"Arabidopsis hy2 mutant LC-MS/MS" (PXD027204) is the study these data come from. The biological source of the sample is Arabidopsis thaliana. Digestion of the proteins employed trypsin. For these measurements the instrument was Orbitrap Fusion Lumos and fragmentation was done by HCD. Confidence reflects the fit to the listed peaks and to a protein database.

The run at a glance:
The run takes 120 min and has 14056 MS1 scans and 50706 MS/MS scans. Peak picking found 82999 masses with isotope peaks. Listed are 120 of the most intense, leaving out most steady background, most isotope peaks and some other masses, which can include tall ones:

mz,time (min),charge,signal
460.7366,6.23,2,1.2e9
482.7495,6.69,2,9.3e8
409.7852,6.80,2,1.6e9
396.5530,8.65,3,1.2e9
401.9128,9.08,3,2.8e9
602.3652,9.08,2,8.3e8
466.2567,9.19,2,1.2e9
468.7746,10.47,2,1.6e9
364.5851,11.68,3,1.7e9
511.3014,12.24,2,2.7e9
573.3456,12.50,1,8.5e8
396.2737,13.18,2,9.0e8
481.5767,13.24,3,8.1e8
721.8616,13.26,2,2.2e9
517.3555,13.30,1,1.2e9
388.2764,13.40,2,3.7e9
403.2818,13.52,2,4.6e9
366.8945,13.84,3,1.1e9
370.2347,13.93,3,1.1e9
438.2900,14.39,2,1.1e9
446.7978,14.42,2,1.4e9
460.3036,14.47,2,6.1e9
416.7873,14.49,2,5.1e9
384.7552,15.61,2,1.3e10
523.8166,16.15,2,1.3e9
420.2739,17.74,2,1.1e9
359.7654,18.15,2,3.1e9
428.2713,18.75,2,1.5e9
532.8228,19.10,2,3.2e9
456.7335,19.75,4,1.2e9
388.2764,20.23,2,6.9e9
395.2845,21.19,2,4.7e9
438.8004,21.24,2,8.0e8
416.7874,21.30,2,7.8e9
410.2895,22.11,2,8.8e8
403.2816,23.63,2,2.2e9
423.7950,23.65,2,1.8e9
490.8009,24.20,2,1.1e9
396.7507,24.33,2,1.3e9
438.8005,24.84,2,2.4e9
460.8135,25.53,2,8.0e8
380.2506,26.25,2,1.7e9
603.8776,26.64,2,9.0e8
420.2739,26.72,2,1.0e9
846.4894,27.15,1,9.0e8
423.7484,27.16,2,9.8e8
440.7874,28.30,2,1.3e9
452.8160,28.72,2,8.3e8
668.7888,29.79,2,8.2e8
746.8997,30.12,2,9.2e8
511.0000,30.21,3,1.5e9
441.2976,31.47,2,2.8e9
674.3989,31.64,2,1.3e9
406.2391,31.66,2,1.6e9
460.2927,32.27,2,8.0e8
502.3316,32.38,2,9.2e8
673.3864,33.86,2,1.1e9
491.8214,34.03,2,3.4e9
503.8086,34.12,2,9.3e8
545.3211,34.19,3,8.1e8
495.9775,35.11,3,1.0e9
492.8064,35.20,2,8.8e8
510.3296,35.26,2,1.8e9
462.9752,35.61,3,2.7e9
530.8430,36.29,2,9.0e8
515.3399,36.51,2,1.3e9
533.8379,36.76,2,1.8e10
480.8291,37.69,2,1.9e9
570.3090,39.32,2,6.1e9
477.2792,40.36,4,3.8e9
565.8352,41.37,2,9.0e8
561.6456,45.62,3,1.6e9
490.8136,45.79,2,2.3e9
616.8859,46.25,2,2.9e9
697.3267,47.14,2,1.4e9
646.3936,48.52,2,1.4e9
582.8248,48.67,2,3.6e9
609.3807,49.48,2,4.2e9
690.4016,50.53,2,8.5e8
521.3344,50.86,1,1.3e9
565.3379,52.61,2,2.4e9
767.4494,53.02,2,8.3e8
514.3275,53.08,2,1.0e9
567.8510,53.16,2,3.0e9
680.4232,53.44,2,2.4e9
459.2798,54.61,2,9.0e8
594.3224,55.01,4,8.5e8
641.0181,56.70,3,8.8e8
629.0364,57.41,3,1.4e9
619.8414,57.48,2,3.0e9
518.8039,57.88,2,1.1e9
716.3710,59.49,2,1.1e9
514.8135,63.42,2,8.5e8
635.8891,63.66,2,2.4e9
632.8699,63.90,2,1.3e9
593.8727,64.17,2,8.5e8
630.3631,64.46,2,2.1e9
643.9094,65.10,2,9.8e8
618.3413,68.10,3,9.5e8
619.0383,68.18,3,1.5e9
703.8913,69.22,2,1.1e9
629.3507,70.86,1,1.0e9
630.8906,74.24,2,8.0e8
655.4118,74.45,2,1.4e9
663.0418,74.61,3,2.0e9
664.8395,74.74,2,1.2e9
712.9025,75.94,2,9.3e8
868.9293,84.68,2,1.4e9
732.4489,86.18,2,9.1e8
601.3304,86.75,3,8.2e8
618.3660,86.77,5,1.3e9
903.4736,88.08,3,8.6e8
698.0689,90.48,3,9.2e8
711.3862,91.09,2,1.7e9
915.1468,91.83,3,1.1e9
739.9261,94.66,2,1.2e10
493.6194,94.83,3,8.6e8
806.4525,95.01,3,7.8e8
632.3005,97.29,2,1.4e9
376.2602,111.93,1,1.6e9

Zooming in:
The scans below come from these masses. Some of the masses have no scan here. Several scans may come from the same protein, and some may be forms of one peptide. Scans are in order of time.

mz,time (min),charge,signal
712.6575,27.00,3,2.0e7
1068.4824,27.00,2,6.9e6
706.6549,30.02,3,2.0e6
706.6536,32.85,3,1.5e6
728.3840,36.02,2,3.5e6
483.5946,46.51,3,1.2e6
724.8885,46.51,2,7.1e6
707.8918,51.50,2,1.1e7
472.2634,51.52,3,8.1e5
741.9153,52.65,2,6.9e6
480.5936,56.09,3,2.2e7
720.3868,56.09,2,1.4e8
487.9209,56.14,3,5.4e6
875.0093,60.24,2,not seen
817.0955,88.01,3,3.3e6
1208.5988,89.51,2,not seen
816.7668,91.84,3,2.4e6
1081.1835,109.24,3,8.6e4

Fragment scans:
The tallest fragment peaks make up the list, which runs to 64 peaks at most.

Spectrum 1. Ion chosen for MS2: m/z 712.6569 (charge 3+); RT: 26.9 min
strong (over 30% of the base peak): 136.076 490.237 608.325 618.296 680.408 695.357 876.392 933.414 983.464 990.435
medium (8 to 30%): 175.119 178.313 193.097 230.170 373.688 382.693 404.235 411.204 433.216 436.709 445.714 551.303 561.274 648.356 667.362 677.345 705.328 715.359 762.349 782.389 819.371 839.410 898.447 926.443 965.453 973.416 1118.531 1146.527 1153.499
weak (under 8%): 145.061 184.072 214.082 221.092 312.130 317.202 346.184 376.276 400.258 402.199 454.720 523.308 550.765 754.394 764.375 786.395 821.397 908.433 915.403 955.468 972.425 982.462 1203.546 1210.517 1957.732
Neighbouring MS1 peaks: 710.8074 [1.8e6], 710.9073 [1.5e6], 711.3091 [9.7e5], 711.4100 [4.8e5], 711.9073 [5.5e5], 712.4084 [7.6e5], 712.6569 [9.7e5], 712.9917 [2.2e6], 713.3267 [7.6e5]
Interpretation: (tmt)-SSFGSSGSGYGGGGGSGAGSGNR
Probability: 99%
From: RNA-binding protein CP29B, chloroplastic (CP29B, Q9ZUU4)
Peak identities: 136.076 Y immonium, 145.061 internal GS, 175.119 y1, 193.097 internal GY-CO, 221.092 internal GY, 230.170 whole tag, 317.202 b1, 346.184 y3, 404.235 b2, 433.216 y4, 490.237 y5, 523.308 a3, 551.303 b3, 561.274 y6, 608.325 b4, 618.296 y7, 667.362 a5, 677.345 b5-H2O, 695.357 b5, 705.328 y8, 754.394 a6, 762.349 y9, 764.375 b6-H2O, 782.389 b6, 819.371 y10, 821.397 b7-H2O, 839.410 b7, 876.392 y11, 898.447 a8, 908.433 b8-H2O, 915.403 y12-H2O, 926.443 b8, 933.414 y12, 955.468 a9, 965.453 b9-H2O, 972.425 y13-H2O, 973.416 y13-NH3, 983.464 b9, 990.435 y13, 1118.531 a10, 1146.527 b10, 1153.499 y14, 1203.546 b11, 1210.517 y15

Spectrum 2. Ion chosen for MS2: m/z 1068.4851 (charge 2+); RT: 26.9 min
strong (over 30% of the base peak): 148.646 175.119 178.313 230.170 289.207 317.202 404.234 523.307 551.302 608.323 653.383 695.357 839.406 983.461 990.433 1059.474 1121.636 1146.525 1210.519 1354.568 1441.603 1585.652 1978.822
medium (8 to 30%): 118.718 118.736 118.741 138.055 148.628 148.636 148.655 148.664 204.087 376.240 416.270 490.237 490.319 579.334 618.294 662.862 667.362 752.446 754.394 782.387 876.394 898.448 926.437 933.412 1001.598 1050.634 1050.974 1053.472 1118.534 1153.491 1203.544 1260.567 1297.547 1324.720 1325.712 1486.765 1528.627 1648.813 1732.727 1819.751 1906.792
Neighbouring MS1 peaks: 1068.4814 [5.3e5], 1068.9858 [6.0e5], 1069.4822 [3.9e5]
The same neutral mass as scan 1, at another charge and at about the same time. Recurring here: that scan's y1, y5, y7, y11, y12, y13, y14 and y15.
Interpretation: (tmt)-SSFGSSGSGYGGGGGSGAGSGNR
Probability: 99%
From: RNA-binding protein CP29B, chloroplastic (CP29B, Q9ZUU4)
Peak identities: 175.119 y1, 230.170 whole tag, 289.207 a1, 317.202 b1, 376.240 a2, 404.234 b2, 490.237 y5, 523.307 a3, 551.302 b3, 608.323 b4, 618.294 y7, 667.362 a5, 695.357 b5, 754.394 a6, 782.387 b6, 839.406 b7, 876.394 y11, 898.448 a8, 926.437 b8, 933.412 y12, 983.461 b9, 990.433 y13, 1059.474 p-H2O²⁺, 1118.534 a10, 1146.525 b10, 1153.491 y14, 1203.544 b11, 1210.519 y15, 1260.567 b12, 1297.547 y16, 1354.568 y17, 1441.603 y18, 1528.627 y19, 1585.652 y20, 1732.727 y21, 1819.751 y22

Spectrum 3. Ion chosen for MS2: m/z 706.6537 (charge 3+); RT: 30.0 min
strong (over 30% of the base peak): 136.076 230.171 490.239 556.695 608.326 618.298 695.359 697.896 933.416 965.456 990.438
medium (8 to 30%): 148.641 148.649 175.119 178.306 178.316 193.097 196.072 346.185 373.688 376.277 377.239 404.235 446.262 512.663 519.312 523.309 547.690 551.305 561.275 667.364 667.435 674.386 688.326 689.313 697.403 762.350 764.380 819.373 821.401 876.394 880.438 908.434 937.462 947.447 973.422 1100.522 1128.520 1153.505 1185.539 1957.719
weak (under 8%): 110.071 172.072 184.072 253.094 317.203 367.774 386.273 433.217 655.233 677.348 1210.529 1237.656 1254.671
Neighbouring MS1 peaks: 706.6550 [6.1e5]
Against scan 1, the neutral mass is about 18.01 Da lighter. The peaks in common include that scan's y7, y9, y10, y11, y12, y13, y14 and y15. Moved by the same mass: scan 1's b6 to 764.380, b7 to 821.401, b8 to 908.434, b9 to 965.456, b10 to 1128.520.
Interpretation: (tmt)-SSFGSS(-h2o)GSGYGGGGGSGAGSGNR
Probability: 70%
Other contenders: (tmt)-SSFGSSGS(-h2o)GYGGGGGSGAGSGNR (15%)
From: RNA-binding protein CP29B, chloroplastic (CP29B, Q9ZUU4)
Peak identities for the first candidate: 136.076 Y immonium, 172.072 internal GN, 175.119 y1, 230.171 whole tag, 317.203 b1, 346.185 y3, 404.235 b2, 433.217 y4, 490.239 y5, 523.309 a3, 551.305 b3, 561.275 y6, 608.326 b4, 618.298 y7, 667.364 a5, 677.348 b5-H2O, 695.359 b5, 762.350 y9, 764.380 b6, 819.373 y10, 821.401 b7, 876.394 y11, 880.438 a8, 908.434 b8, 933.416 y12, 937.462 a9, 947.447 b9-H2O, 965.456 b9, 990.438 y13, 1100.522 a10, 1128.520 b10, 1153.505 y14, 1185.539 b11, 1210.529 y15

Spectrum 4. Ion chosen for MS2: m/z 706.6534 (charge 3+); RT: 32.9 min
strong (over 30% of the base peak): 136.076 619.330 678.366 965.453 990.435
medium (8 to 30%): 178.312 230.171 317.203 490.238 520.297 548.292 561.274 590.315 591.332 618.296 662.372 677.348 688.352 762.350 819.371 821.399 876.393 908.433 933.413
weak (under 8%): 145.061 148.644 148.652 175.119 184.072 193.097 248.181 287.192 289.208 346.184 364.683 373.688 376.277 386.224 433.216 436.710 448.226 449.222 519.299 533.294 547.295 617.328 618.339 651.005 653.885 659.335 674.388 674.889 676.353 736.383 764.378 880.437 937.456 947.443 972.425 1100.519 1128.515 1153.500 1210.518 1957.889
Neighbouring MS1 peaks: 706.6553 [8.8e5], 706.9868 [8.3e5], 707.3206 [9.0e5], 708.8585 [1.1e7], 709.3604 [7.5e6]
Compared with scan 1, the neutral mass is about 18.01 Da lighter. Recurring here: that scan's y7, y9, y10, y11, y12, y13, y14 and y15. Moved by the same mass: scan 1's b2 to 386.224, b3 to 533.294, b4 to 590.315, b5 to 677.348, b6 to 764.378.
Interpretation: (tmt)-SS(-h2o)FGSSGSGYGGGGGSGAGSGNR
Probability: 85%
From: RNA-binding protein CP29B, chloroplastic (CP29B, Q9ZUU4)
Peak identities: 136.076 Y immonium, 145.061 internal GS, 175.119 y1, 230.171 whole tag, 289.208 a1, 317.203 b1, 346.184 y3, 386.224 b2, 433.216 y4, 490.238 y5, 533.294 b3, 561.274 y6, 590.315 b4, 618.296 y7, 659.335 b5-H2O, 677.348 b5, 736.383 a6, 762.350 y9, 764.378 b6, 819.371 y10, 821.399 b7, 876.393 y11, 880.437 a8, 908.433 b8, 933.413 y12, 937.456 a9, 947.443 b9-H2O, 965.453 b9, 972.425 y13-H2O, 990.435 y13, 1100.519 a10, 1128.515 b10, 1153.500 y14, 1210.518 y15

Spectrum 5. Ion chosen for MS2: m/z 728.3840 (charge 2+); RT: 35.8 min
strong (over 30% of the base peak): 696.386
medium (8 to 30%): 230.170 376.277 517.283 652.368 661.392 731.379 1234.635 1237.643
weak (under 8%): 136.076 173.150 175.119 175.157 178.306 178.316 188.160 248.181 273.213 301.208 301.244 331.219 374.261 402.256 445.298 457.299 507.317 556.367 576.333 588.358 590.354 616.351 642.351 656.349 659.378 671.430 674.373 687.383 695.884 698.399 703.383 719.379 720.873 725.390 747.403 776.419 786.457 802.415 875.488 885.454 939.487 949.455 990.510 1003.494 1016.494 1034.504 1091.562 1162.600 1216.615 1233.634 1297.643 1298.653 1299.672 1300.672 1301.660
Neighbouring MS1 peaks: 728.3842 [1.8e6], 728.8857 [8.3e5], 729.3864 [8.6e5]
Interpretation: (tmt)-ATDVDAM(ox)MK(tmt)
Probability: 99%
From: 3-oxoacyl-[acyl-carrier-protein] reductase, chloroplastic (At1g24360, P33207)
Peak identities: 230.170 whole tag, 273.213 a1, 301.208 b1, 374.261 a2, 376.277 y1, 402.256 b2, 507.317 y2, 517.283 b3, 588.358 a4, 590.354 y3-CH4SO, 616.351 b4, 661.392 y4-CH4SO, 696.386 p-CH4SO²⁺, 703.383 a5, 719.379 p-H2O²⁺, 725.390 y4, 731.379 b5, 776.419 y5-CH4SO, 802.415 b6, 875.488 y6-CH4SO, 885.454 b7-CH4SO, 939.487 y6, 949.455 b7, 990.510 y7-CH4SO, 1016.494 b8-CH4SO, 1091.562 y8-CH4SO

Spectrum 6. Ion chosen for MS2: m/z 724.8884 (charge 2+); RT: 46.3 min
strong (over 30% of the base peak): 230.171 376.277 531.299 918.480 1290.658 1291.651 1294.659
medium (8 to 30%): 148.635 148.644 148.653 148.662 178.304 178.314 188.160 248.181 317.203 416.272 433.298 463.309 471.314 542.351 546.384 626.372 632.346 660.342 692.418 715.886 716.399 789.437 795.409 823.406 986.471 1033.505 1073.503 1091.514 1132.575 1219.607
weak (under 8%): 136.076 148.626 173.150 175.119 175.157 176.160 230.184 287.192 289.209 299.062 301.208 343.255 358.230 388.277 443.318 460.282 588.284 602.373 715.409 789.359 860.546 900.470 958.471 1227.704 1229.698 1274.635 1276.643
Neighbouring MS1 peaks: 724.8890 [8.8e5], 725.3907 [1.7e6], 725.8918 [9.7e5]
Interpretation: (tmt)-SVDEYYSK(tmt)
Probability: 99%
From: hypothetical protein (AT9943_LOCUS13278, A0A7G2EVQ0)
Peak identities: 136.076 Y immonium, 230.171 whole tag, 289.209 a1, 317.203 b1, 376.277 y1, 388.277 a2, 416.272 b2, 463.309 y2, 531.299 b3, 626.372 y3, 632.346 a4, 660.342 b4, 715.886 p-H2O²⁺, 789.437 y4, 795.409 a5, 823.406 b5, 900.470 y5-H2O, 918.480 y5, 958.471 a6, 986.471 b6, 1033.505 y6, 1073.503 b7, 1132.575 y7
Another precursor seems to contribute: (tmt)-GEGDNSILGK(tmt)/2 at m/z 724.41, with 433.298 y2, 546.384 y3, 588.284 b4, 789.359 b6, 860.546 y6

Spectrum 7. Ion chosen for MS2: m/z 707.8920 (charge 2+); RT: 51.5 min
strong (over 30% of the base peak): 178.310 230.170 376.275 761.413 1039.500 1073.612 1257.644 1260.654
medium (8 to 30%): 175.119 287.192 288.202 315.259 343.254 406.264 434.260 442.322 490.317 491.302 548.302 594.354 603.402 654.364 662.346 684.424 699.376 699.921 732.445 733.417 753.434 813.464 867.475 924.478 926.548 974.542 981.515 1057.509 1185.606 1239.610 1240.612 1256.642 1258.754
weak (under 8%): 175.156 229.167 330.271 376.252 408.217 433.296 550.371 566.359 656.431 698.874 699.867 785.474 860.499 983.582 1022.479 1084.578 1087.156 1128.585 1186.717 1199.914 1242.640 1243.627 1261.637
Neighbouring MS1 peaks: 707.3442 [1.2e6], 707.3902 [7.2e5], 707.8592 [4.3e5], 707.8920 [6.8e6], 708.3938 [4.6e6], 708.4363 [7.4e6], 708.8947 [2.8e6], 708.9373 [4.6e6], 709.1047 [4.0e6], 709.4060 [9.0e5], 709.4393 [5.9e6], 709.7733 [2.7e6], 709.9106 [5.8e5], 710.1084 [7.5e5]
Interpretation: (tmt)-GFNNVYDK(tmt)
Probability: 99%
From: hypothetical protein (AT9943_LOCUS13278, A0A7G2EVQ0)
Peak identities: 230.170 whole tag, 287.192 b1, 376.275 y1, 406.264 a2, 434.260 b2, 491.302 y2, 548.302 b3, 654.364 y3, 662.346 b4, 699.376 p-NH3²⁺, 733.417 a5, 753.434 y4, 761.413 b5, 867.475 y5, 924.478 b6, 981.515 y6, 1022.479 b7-NH3, 1039.500 b7, 1128.585 y7
Another precursor seems to contribute: (tmt)-IVNQELGGK(tmt)/2 at m/z 708.44, with 433.296 y2, 442.322 b2, 490.317 y3, 603.402 y4, 684.424 b4, 732.445 y5, 813.464 b5, 860.499 y6, 926.548 b6, 974.542 y7, 1073.612 y8

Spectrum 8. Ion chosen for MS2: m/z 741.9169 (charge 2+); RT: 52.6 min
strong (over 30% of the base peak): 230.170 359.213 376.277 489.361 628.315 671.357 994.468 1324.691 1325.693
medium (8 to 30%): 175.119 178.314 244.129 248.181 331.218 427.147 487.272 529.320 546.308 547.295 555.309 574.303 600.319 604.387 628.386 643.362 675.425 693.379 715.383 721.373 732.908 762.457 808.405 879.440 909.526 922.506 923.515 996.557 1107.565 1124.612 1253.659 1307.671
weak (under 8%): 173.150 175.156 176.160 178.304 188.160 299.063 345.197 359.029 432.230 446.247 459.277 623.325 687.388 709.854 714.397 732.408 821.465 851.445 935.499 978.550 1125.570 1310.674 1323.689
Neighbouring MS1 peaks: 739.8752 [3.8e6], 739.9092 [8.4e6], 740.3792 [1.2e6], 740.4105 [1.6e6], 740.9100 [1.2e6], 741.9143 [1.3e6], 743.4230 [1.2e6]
Interpretation: (tmt)-EQSFSADLK(tmt)
Probability: 99%
From: RNA-binding protein CP29B, chloroplastic (CP29B, Q9ZUU4)
Peak identities: 230.170 whole tag, 331.218 a1, 359.213 b1, 376.277 y1, 459.277 a2, 487.272 b2, 489.361 y2, 546.308 a3, 574.303 b3, 604.387 y3, 675.425 y4, 693.379 a4, 721.373 b4, 732.908 p-H2O²⁺, 762.457 y5, 808.405 b5, 851.445 a6, 879.440 b6, 909.526 y6, 978.550 y7-H2O, 994.468 b7, 996.557 y7, 1124.612 y8

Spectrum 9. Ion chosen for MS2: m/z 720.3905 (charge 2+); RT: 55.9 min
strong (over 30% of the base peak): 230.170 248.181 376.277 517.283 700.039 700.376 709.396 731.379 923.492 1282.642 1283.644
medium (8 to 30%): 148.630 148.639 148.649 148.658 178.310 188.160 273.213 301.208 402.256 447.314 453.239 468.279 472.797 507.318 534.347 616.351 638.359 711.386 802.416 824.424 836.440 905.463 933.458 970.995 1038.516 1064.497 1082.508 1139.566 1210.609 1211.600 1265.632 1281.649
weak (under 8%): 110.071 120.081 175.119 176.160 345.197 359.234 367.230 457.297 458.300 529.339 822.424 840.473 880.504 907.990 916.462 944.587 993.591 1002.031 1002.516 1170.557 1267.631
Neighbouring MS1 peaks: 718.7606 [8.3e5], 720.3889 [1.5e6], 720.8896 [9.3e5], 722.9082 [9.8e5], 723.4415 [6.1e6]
Relative to scan 5, this peptide measures about 15.99 Da lighter. Shared peaks include scan 5's b1, b2, b3, b4, b5, b6, y1 and y2. Shifted by that mass: scan 5's b7 to 933.458, y4 to 709.396, y6 to 923.492.
Interpretation: (tmt)-ATDVDAMMK(tmt)
Probability: 99%
From: 3-oxoacyl-[acyl-carrier-protein] reductase, chloroplastic (At1g24360, P33207)
Peak identities: 230.170 whole tag, 273.213 a1, 301.208 b1, 376.277 y1, 402.256 b2, 507.318 y2, 517.283 b3, 616.351 b4, 638.359 y3, 709.396 y4, 711.386 p-H2O²⁺, 731.379 b5, 802.416 b6, 824.424 y5, 905.463 a7, 923.492 y6, 933.458 b7, 1038.516 y7, 1064.497 b8, 1139.566 y8

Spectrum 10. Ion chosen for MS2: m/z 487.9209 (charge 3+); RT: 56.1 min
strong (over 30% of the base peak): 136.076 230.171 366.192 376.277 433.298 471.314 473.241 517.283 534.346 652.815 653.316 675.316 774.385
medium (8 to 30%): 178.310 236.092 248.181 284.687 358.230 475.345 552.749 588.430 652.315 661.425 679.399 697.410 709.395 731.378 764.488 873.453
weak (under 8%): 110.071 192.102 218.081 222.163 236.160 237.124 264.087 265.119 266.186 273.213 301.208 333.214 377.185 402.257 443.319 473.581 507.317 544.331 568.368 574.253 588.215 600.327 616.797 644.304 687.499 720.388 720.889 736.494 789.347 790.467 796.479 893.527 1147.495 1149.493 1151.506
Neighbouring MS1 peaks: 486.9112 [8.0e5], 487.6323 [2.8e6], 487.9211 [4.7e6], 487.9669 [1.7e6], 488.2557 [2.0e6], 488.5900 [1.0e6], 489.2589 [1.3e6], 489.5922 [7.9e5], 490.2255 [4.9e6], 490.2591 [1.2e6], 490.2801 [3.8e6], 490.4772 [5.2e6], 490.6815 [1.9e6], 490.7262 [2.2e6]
Compared with scan 9, this peptide measures about 21.97 Da heavier. Recurring here: that scan's b1, b2, b3, y1, y2 and y4.
Interpretation: (tmt)-ATDVDAMMK(tmt) + a sodium ion in place of a proton (+21.982 Da) (site open)
Probability: 90%
From: 3-oxoacyl-[acyl-carrier-protein] reductase, chloroplastic (At1g24360, P33207)
Peak identities: 230.171 whole tag, 273.213 a1, 301.208 b1, 376.277 y1, 402.257 b2, 473.241 y6²⁺, 507.317 y2, 517.283 b3, 709.395 y4, 731.378 p²⁺

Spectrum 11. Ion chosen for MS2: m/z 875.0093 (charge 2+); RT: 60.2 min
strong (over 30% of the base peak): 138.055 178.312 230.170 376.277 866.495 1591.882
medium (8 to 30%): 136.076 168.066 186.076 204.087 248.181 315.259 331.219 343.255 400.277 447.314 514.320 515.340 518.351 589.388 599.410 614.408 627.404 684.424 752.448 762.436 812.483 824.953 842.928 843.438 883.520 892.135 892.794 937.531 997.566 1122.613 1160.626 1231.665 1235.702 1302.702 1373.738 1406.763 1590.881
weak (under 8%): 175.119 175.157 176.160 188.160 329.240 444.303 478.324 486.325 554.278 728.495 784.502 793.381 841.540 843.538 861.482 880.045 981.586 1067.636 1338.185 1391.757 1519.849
Interpretation: (tmt)-IGNIGQANYAAAK(tmt)
Probability: 99%
From: 3-oxoacyl-[acyl-carrier-protein] reductase, chloroplastic (At1g24360, P33207)
Peak identities: 136.076 Y immonium, 230.170 whole tag, 315.259 a1, 343.255 b1, 376.277 y1, 400.277 b2, 447.314 y2, 486.325 a3, 514.320 b3, 518.351 y3, 589.388 y4, 599.410 a4, 627.404 b4, 684.424 b5, 752.448 y5, 812.483 b6, 866.495 y6, 883.520 b7, 937.531 y7, 997.566 b8, 1122.613 y9, 1160.626 b9, 1231.665 b10, 1235.702 y10, 1302.702 b11, 1373.738 b12, 1406.763 y12

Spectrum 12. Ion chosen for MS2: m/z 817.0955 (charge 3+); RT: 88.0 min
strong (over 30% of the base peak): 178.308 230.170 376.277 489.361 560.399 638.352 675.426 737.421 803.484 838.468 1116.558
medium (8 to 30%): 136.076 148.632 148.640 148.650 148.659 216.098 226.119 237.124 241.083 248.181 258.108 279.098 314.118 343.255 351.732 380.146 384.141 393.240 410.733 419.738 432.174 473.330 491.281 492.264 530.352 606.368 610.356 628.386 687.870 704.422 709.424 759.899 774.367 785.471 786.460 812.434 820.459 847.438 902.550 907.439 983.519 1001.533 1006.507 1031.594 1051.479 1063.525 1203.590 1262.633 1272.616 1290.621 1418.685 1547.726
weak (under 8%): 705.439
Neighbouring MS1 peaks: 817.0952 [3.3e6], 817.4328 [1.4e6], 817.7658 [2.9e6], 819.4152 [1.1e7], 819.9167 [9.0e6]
Interpretation: (tmt)-GFGFVTYDSSQEVQN(deam)AIK(tmt)
Probability: 99%
From: RNA-binding protein CP29B, chloroplastic (CP29B, Q9ZUU4)
Peak identities: 136.076 Y immonium, 216.098 internal SQ, 230.170 whole tag, 258.108 internal QE, 279.098 internal YD, 376.277 y1, 380.146 internal TYD, 432.174 internal SSQE, 489.361 y2, 491.281 b3, 560.399 y3, 610.356 a4, 638.352 b4, 675.426 y4, 709.424 a5, 737.421 b5, 786.460 y5-NH3, 803.484 y5, 820.459 b6-H2O, 838.468 b6, 902.550 y6, 983.519 b7-H2O, 1001.533 b7, 1031.594 y7, 1116.558 b8, 1203.590 b9, 1262.633 a10, 1272.616 b10-H2O, 1290.621 b10, 1418.685 b11, 1547.726 b12

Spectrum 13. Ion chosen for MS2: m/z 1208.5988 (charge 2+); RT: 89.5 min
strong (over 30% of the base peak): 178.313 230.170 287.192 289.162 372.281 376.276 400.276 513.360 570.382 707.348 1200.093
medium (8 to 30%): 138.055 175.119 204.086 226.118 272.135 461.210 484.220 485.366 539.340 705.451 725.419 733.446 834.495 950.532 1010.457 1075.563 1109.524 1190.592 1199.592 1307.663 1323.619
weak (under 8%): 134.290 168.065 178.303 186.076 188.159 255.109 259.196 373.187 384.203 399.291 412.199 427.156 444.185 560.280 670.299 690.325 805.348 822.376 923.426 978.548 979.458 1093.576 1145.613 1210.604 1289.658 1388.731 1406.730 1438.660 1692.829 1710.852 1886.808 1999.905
Interpretation: (tmt)-GILGYTEEDVVSNDFLGDSR as its M+1 isotope
Probability: 99%
From: Glyceraldehyde-3-phosphate dehydrogenase GAPCP2, chloroplastic (GAPCP2, Q5E924)
Peak identities: 175.119 y1, 230.170 whole tag, 259.196 a1, 287.192 b1, 372.281 a2, 400.276 b2, 485.366 a3, 513.360 b3, 570.382 b4, 705.451 a5, 733.446 b5, 834.495 b6, 923.426 y8, 1010.457 y9, 1109.524 y10, 1190.592 y11-H2O, 1199.592 p-NH3²⁺, 1200.093 p-NH3²⁺+i, 1323.619 y12

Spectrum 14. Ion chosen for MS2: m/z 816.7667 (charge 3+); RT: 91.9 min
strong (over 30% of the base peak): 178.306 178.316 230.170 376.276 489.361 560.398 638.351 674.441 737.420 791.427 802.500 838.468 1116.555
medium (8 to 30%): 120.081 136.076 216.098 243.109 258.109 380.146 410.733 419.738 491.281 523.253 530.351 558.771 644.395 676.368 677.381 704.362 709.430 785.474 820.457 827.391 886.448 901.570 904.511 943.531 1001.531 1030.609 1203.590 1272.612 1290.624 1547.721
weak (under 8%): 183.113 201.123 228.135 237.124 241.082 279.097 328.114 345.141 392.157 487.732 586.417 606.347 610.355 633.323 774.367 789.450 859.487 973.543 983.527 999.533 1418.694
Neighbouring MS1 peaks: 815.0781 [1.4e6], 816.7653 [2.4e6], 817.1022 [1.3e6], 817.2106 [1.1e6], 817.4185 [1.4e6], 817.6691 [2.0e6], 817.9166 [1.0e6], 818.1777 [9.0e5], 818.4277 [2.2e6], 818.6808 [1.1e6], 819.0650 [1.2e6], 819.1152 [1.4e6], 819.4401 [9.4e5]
Relative to scan 12, the neutral mass is about 0.99 Da lighter. Shared peaks include scan 12's b8, b9, b10, b11, b12, y1, y2 and y3. Moved by the same mass: scan 12's y4 to 674.441, y5 to 802.500, y6 to 901.570, y7 to 1030.609.
Interpretation: (tmt)-GFGFVTYDSSQEVQNAIK(tmt)
Probability: 99%
From: RNA-binding protein CP29B, chloroplastic (CP29B, Q9ZUU4)
Peak identities: 120.081 F immonium, 136.076 Y immonium, 183.113 internal VT-H2O, 201.123 internal VT, 216.098 internal SQ, 228.135 internal VQ, 230.170 whole tag, 243.109 internal QN, 258.109 internal QE, 279.097 internal YD, 345.141 internal SQE, 376.276 y1, 380.146 internal TYD, 489.361 y2, 491.281 b3, 560.398 y3, 610.355 a4, 638.351 b4, 674.441 y4, 737.420 b5, 785.474 y5-NH3, 802.500 y5, 820.457 b6-H2O, 838.468 b6, 901.570 y6, 973.543 a7, 983.527 b7-H2O, 1001.531 b7, 1030.609 y7, 1116.555 b8, 1203.590 b9, 1272.612 b10-H2O, 1290.624 b10, 1418.694 b11, 1547.721 b12

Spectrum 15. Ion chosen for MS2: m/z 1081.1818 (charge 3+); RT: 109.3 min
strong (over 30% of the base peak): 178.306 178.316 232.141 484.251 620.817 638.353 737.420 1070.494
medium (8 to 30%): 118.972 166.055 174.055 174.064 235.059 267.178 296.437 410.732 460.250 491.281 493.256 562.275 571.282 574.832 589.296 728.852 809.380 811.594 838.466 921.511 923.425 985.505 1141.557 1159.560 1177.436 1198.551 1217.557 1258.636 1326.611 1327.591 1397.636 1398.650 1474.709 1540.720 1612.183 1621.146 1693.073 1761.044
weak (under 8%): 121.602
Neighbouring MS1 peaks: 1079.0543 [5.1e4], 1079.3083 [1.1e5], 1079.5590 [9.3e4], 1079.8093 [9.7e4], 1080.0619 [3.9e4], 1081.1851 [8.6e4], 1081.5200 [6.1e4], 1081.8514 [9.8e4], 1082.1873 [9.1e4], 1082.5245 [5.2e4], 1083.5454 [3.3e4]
Interpretation: (tmt)-GFGFVTM(ox)SSVSEVEAAAQQFNGYELDGR
Probability: 99%
From: RNA-binding protein CP29B, chloroplastic (CP29B, Q9ZUU4)
Peak identities: 232.141 y2, 460.250 y4, 491.281 b3, 571.282 y5-H2O, 589.296 y5, 638.353 b4, 737.420 b5, 809.380 y7, 838.466 b6, 921.511 b7-CH4SO, 923.425 y8, 985.505 b7, 1070.494 y9, 1141.557 b9-H2O, 1159.560 b9, 1198.551 y10, 1258.636 b10, 1326.611 y11, 1397.636 y12, 1398.650 y12+i, 1474.709 b12

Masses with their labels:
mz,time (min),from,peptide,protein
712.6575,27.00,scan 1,(tmt)-SSFGSSGSGYGGGGGSGAGSGNR,CP29B
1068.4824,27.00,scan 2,(tmt)-SSFGSSGSGYGGGGGSGAGSGNR,CP29B
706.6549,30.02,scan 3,(tmt)-SSFGSS(-h2o)GSGYGGGGGSGAGSGNR (site uncertain),CP29B
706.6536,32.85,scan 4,(tmt)-SS(-h2o)FGSSGSGYGGGGGSGAGSGNR,CP29B
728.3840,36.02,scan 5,(tmt)-ATDVDAM(ox)MK(tmt),At1g24360
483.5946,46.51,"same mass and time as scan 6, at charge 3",(tmt)-SVDEYYSK(tmt),hypothetical protein (A0A7G2EVQ0)
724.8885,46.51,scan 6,(tmt)-SVDEYYSK(tmt),hypothetical protein (A0A7G2EVQ0)
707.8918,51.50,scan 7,(tmt)-GFNNVYDK(tmt),hypothetical protein (A0A7G2EVQ0)
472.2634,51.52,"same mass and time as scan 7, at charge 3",(tmt)-GFNNVYDK(tmt),hypothetical protein (A0A7G2EVQ0)
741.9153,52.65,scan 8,(tmt)-EQSFSADLK(tmt),CP29B
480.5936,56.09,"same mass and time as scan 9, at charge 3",(tmt)-ATDVDAMMK(tmt),At1g24360
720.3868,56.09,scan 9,(tmt)-ATDVDAMMK(tmt),At1g24360
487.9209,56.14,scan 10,(tmt)-ATDVDAMMK(tmt) + a sodium ion in place of a proton (+21.982 Da) (site open),At1g24360
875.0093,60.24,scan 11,(tmt)-IGNIGQANYAAAK(tmt),At1g24360
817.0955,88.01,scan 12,(tmt)-GFGFVTYDSSQEVQN(deam)AIK(tmt),CP29B
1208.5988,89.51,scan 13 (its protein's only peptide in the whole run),(tmt)-GILGYTEEDVVSNDFLGDSR as its M+1 isotope,GAPCP2 (rests on one peptide)
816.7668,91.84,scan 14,(tmt)-GFGFVTYDSSQEVQNAIK(tmt),CP29B
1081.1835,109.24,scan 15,(tmt)-GFGFVTM(ox)SSVSEVEAAAQQFNGYELDGR,CP29B

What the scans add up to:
- Scans 1, 2, 3, 4, 8, 12, 14 and 15: 4 peptides of RNA-binding protein CP29B, chloroplastic (CP29B, Q9ZUU4). These scans cover residues 84-92, 133-160, 183-205 and 246-263 of its 289 residues.
- Scans 5, 9, 10 and 11: 2 peptides of 3-oxoacyl-[acyl-carrier-protein] reductase, chloroplastic (At1g24360, P33207). These scans cover residues 138-146 and 218-230 of its 319 residues.
- Scans 6 and 7: 2 peptides of hypothetical protein (AT9943_LOCUS13278, A0A7G2EVQ0). These scans cover residues 369-376 and 415-422 of its 521 residues.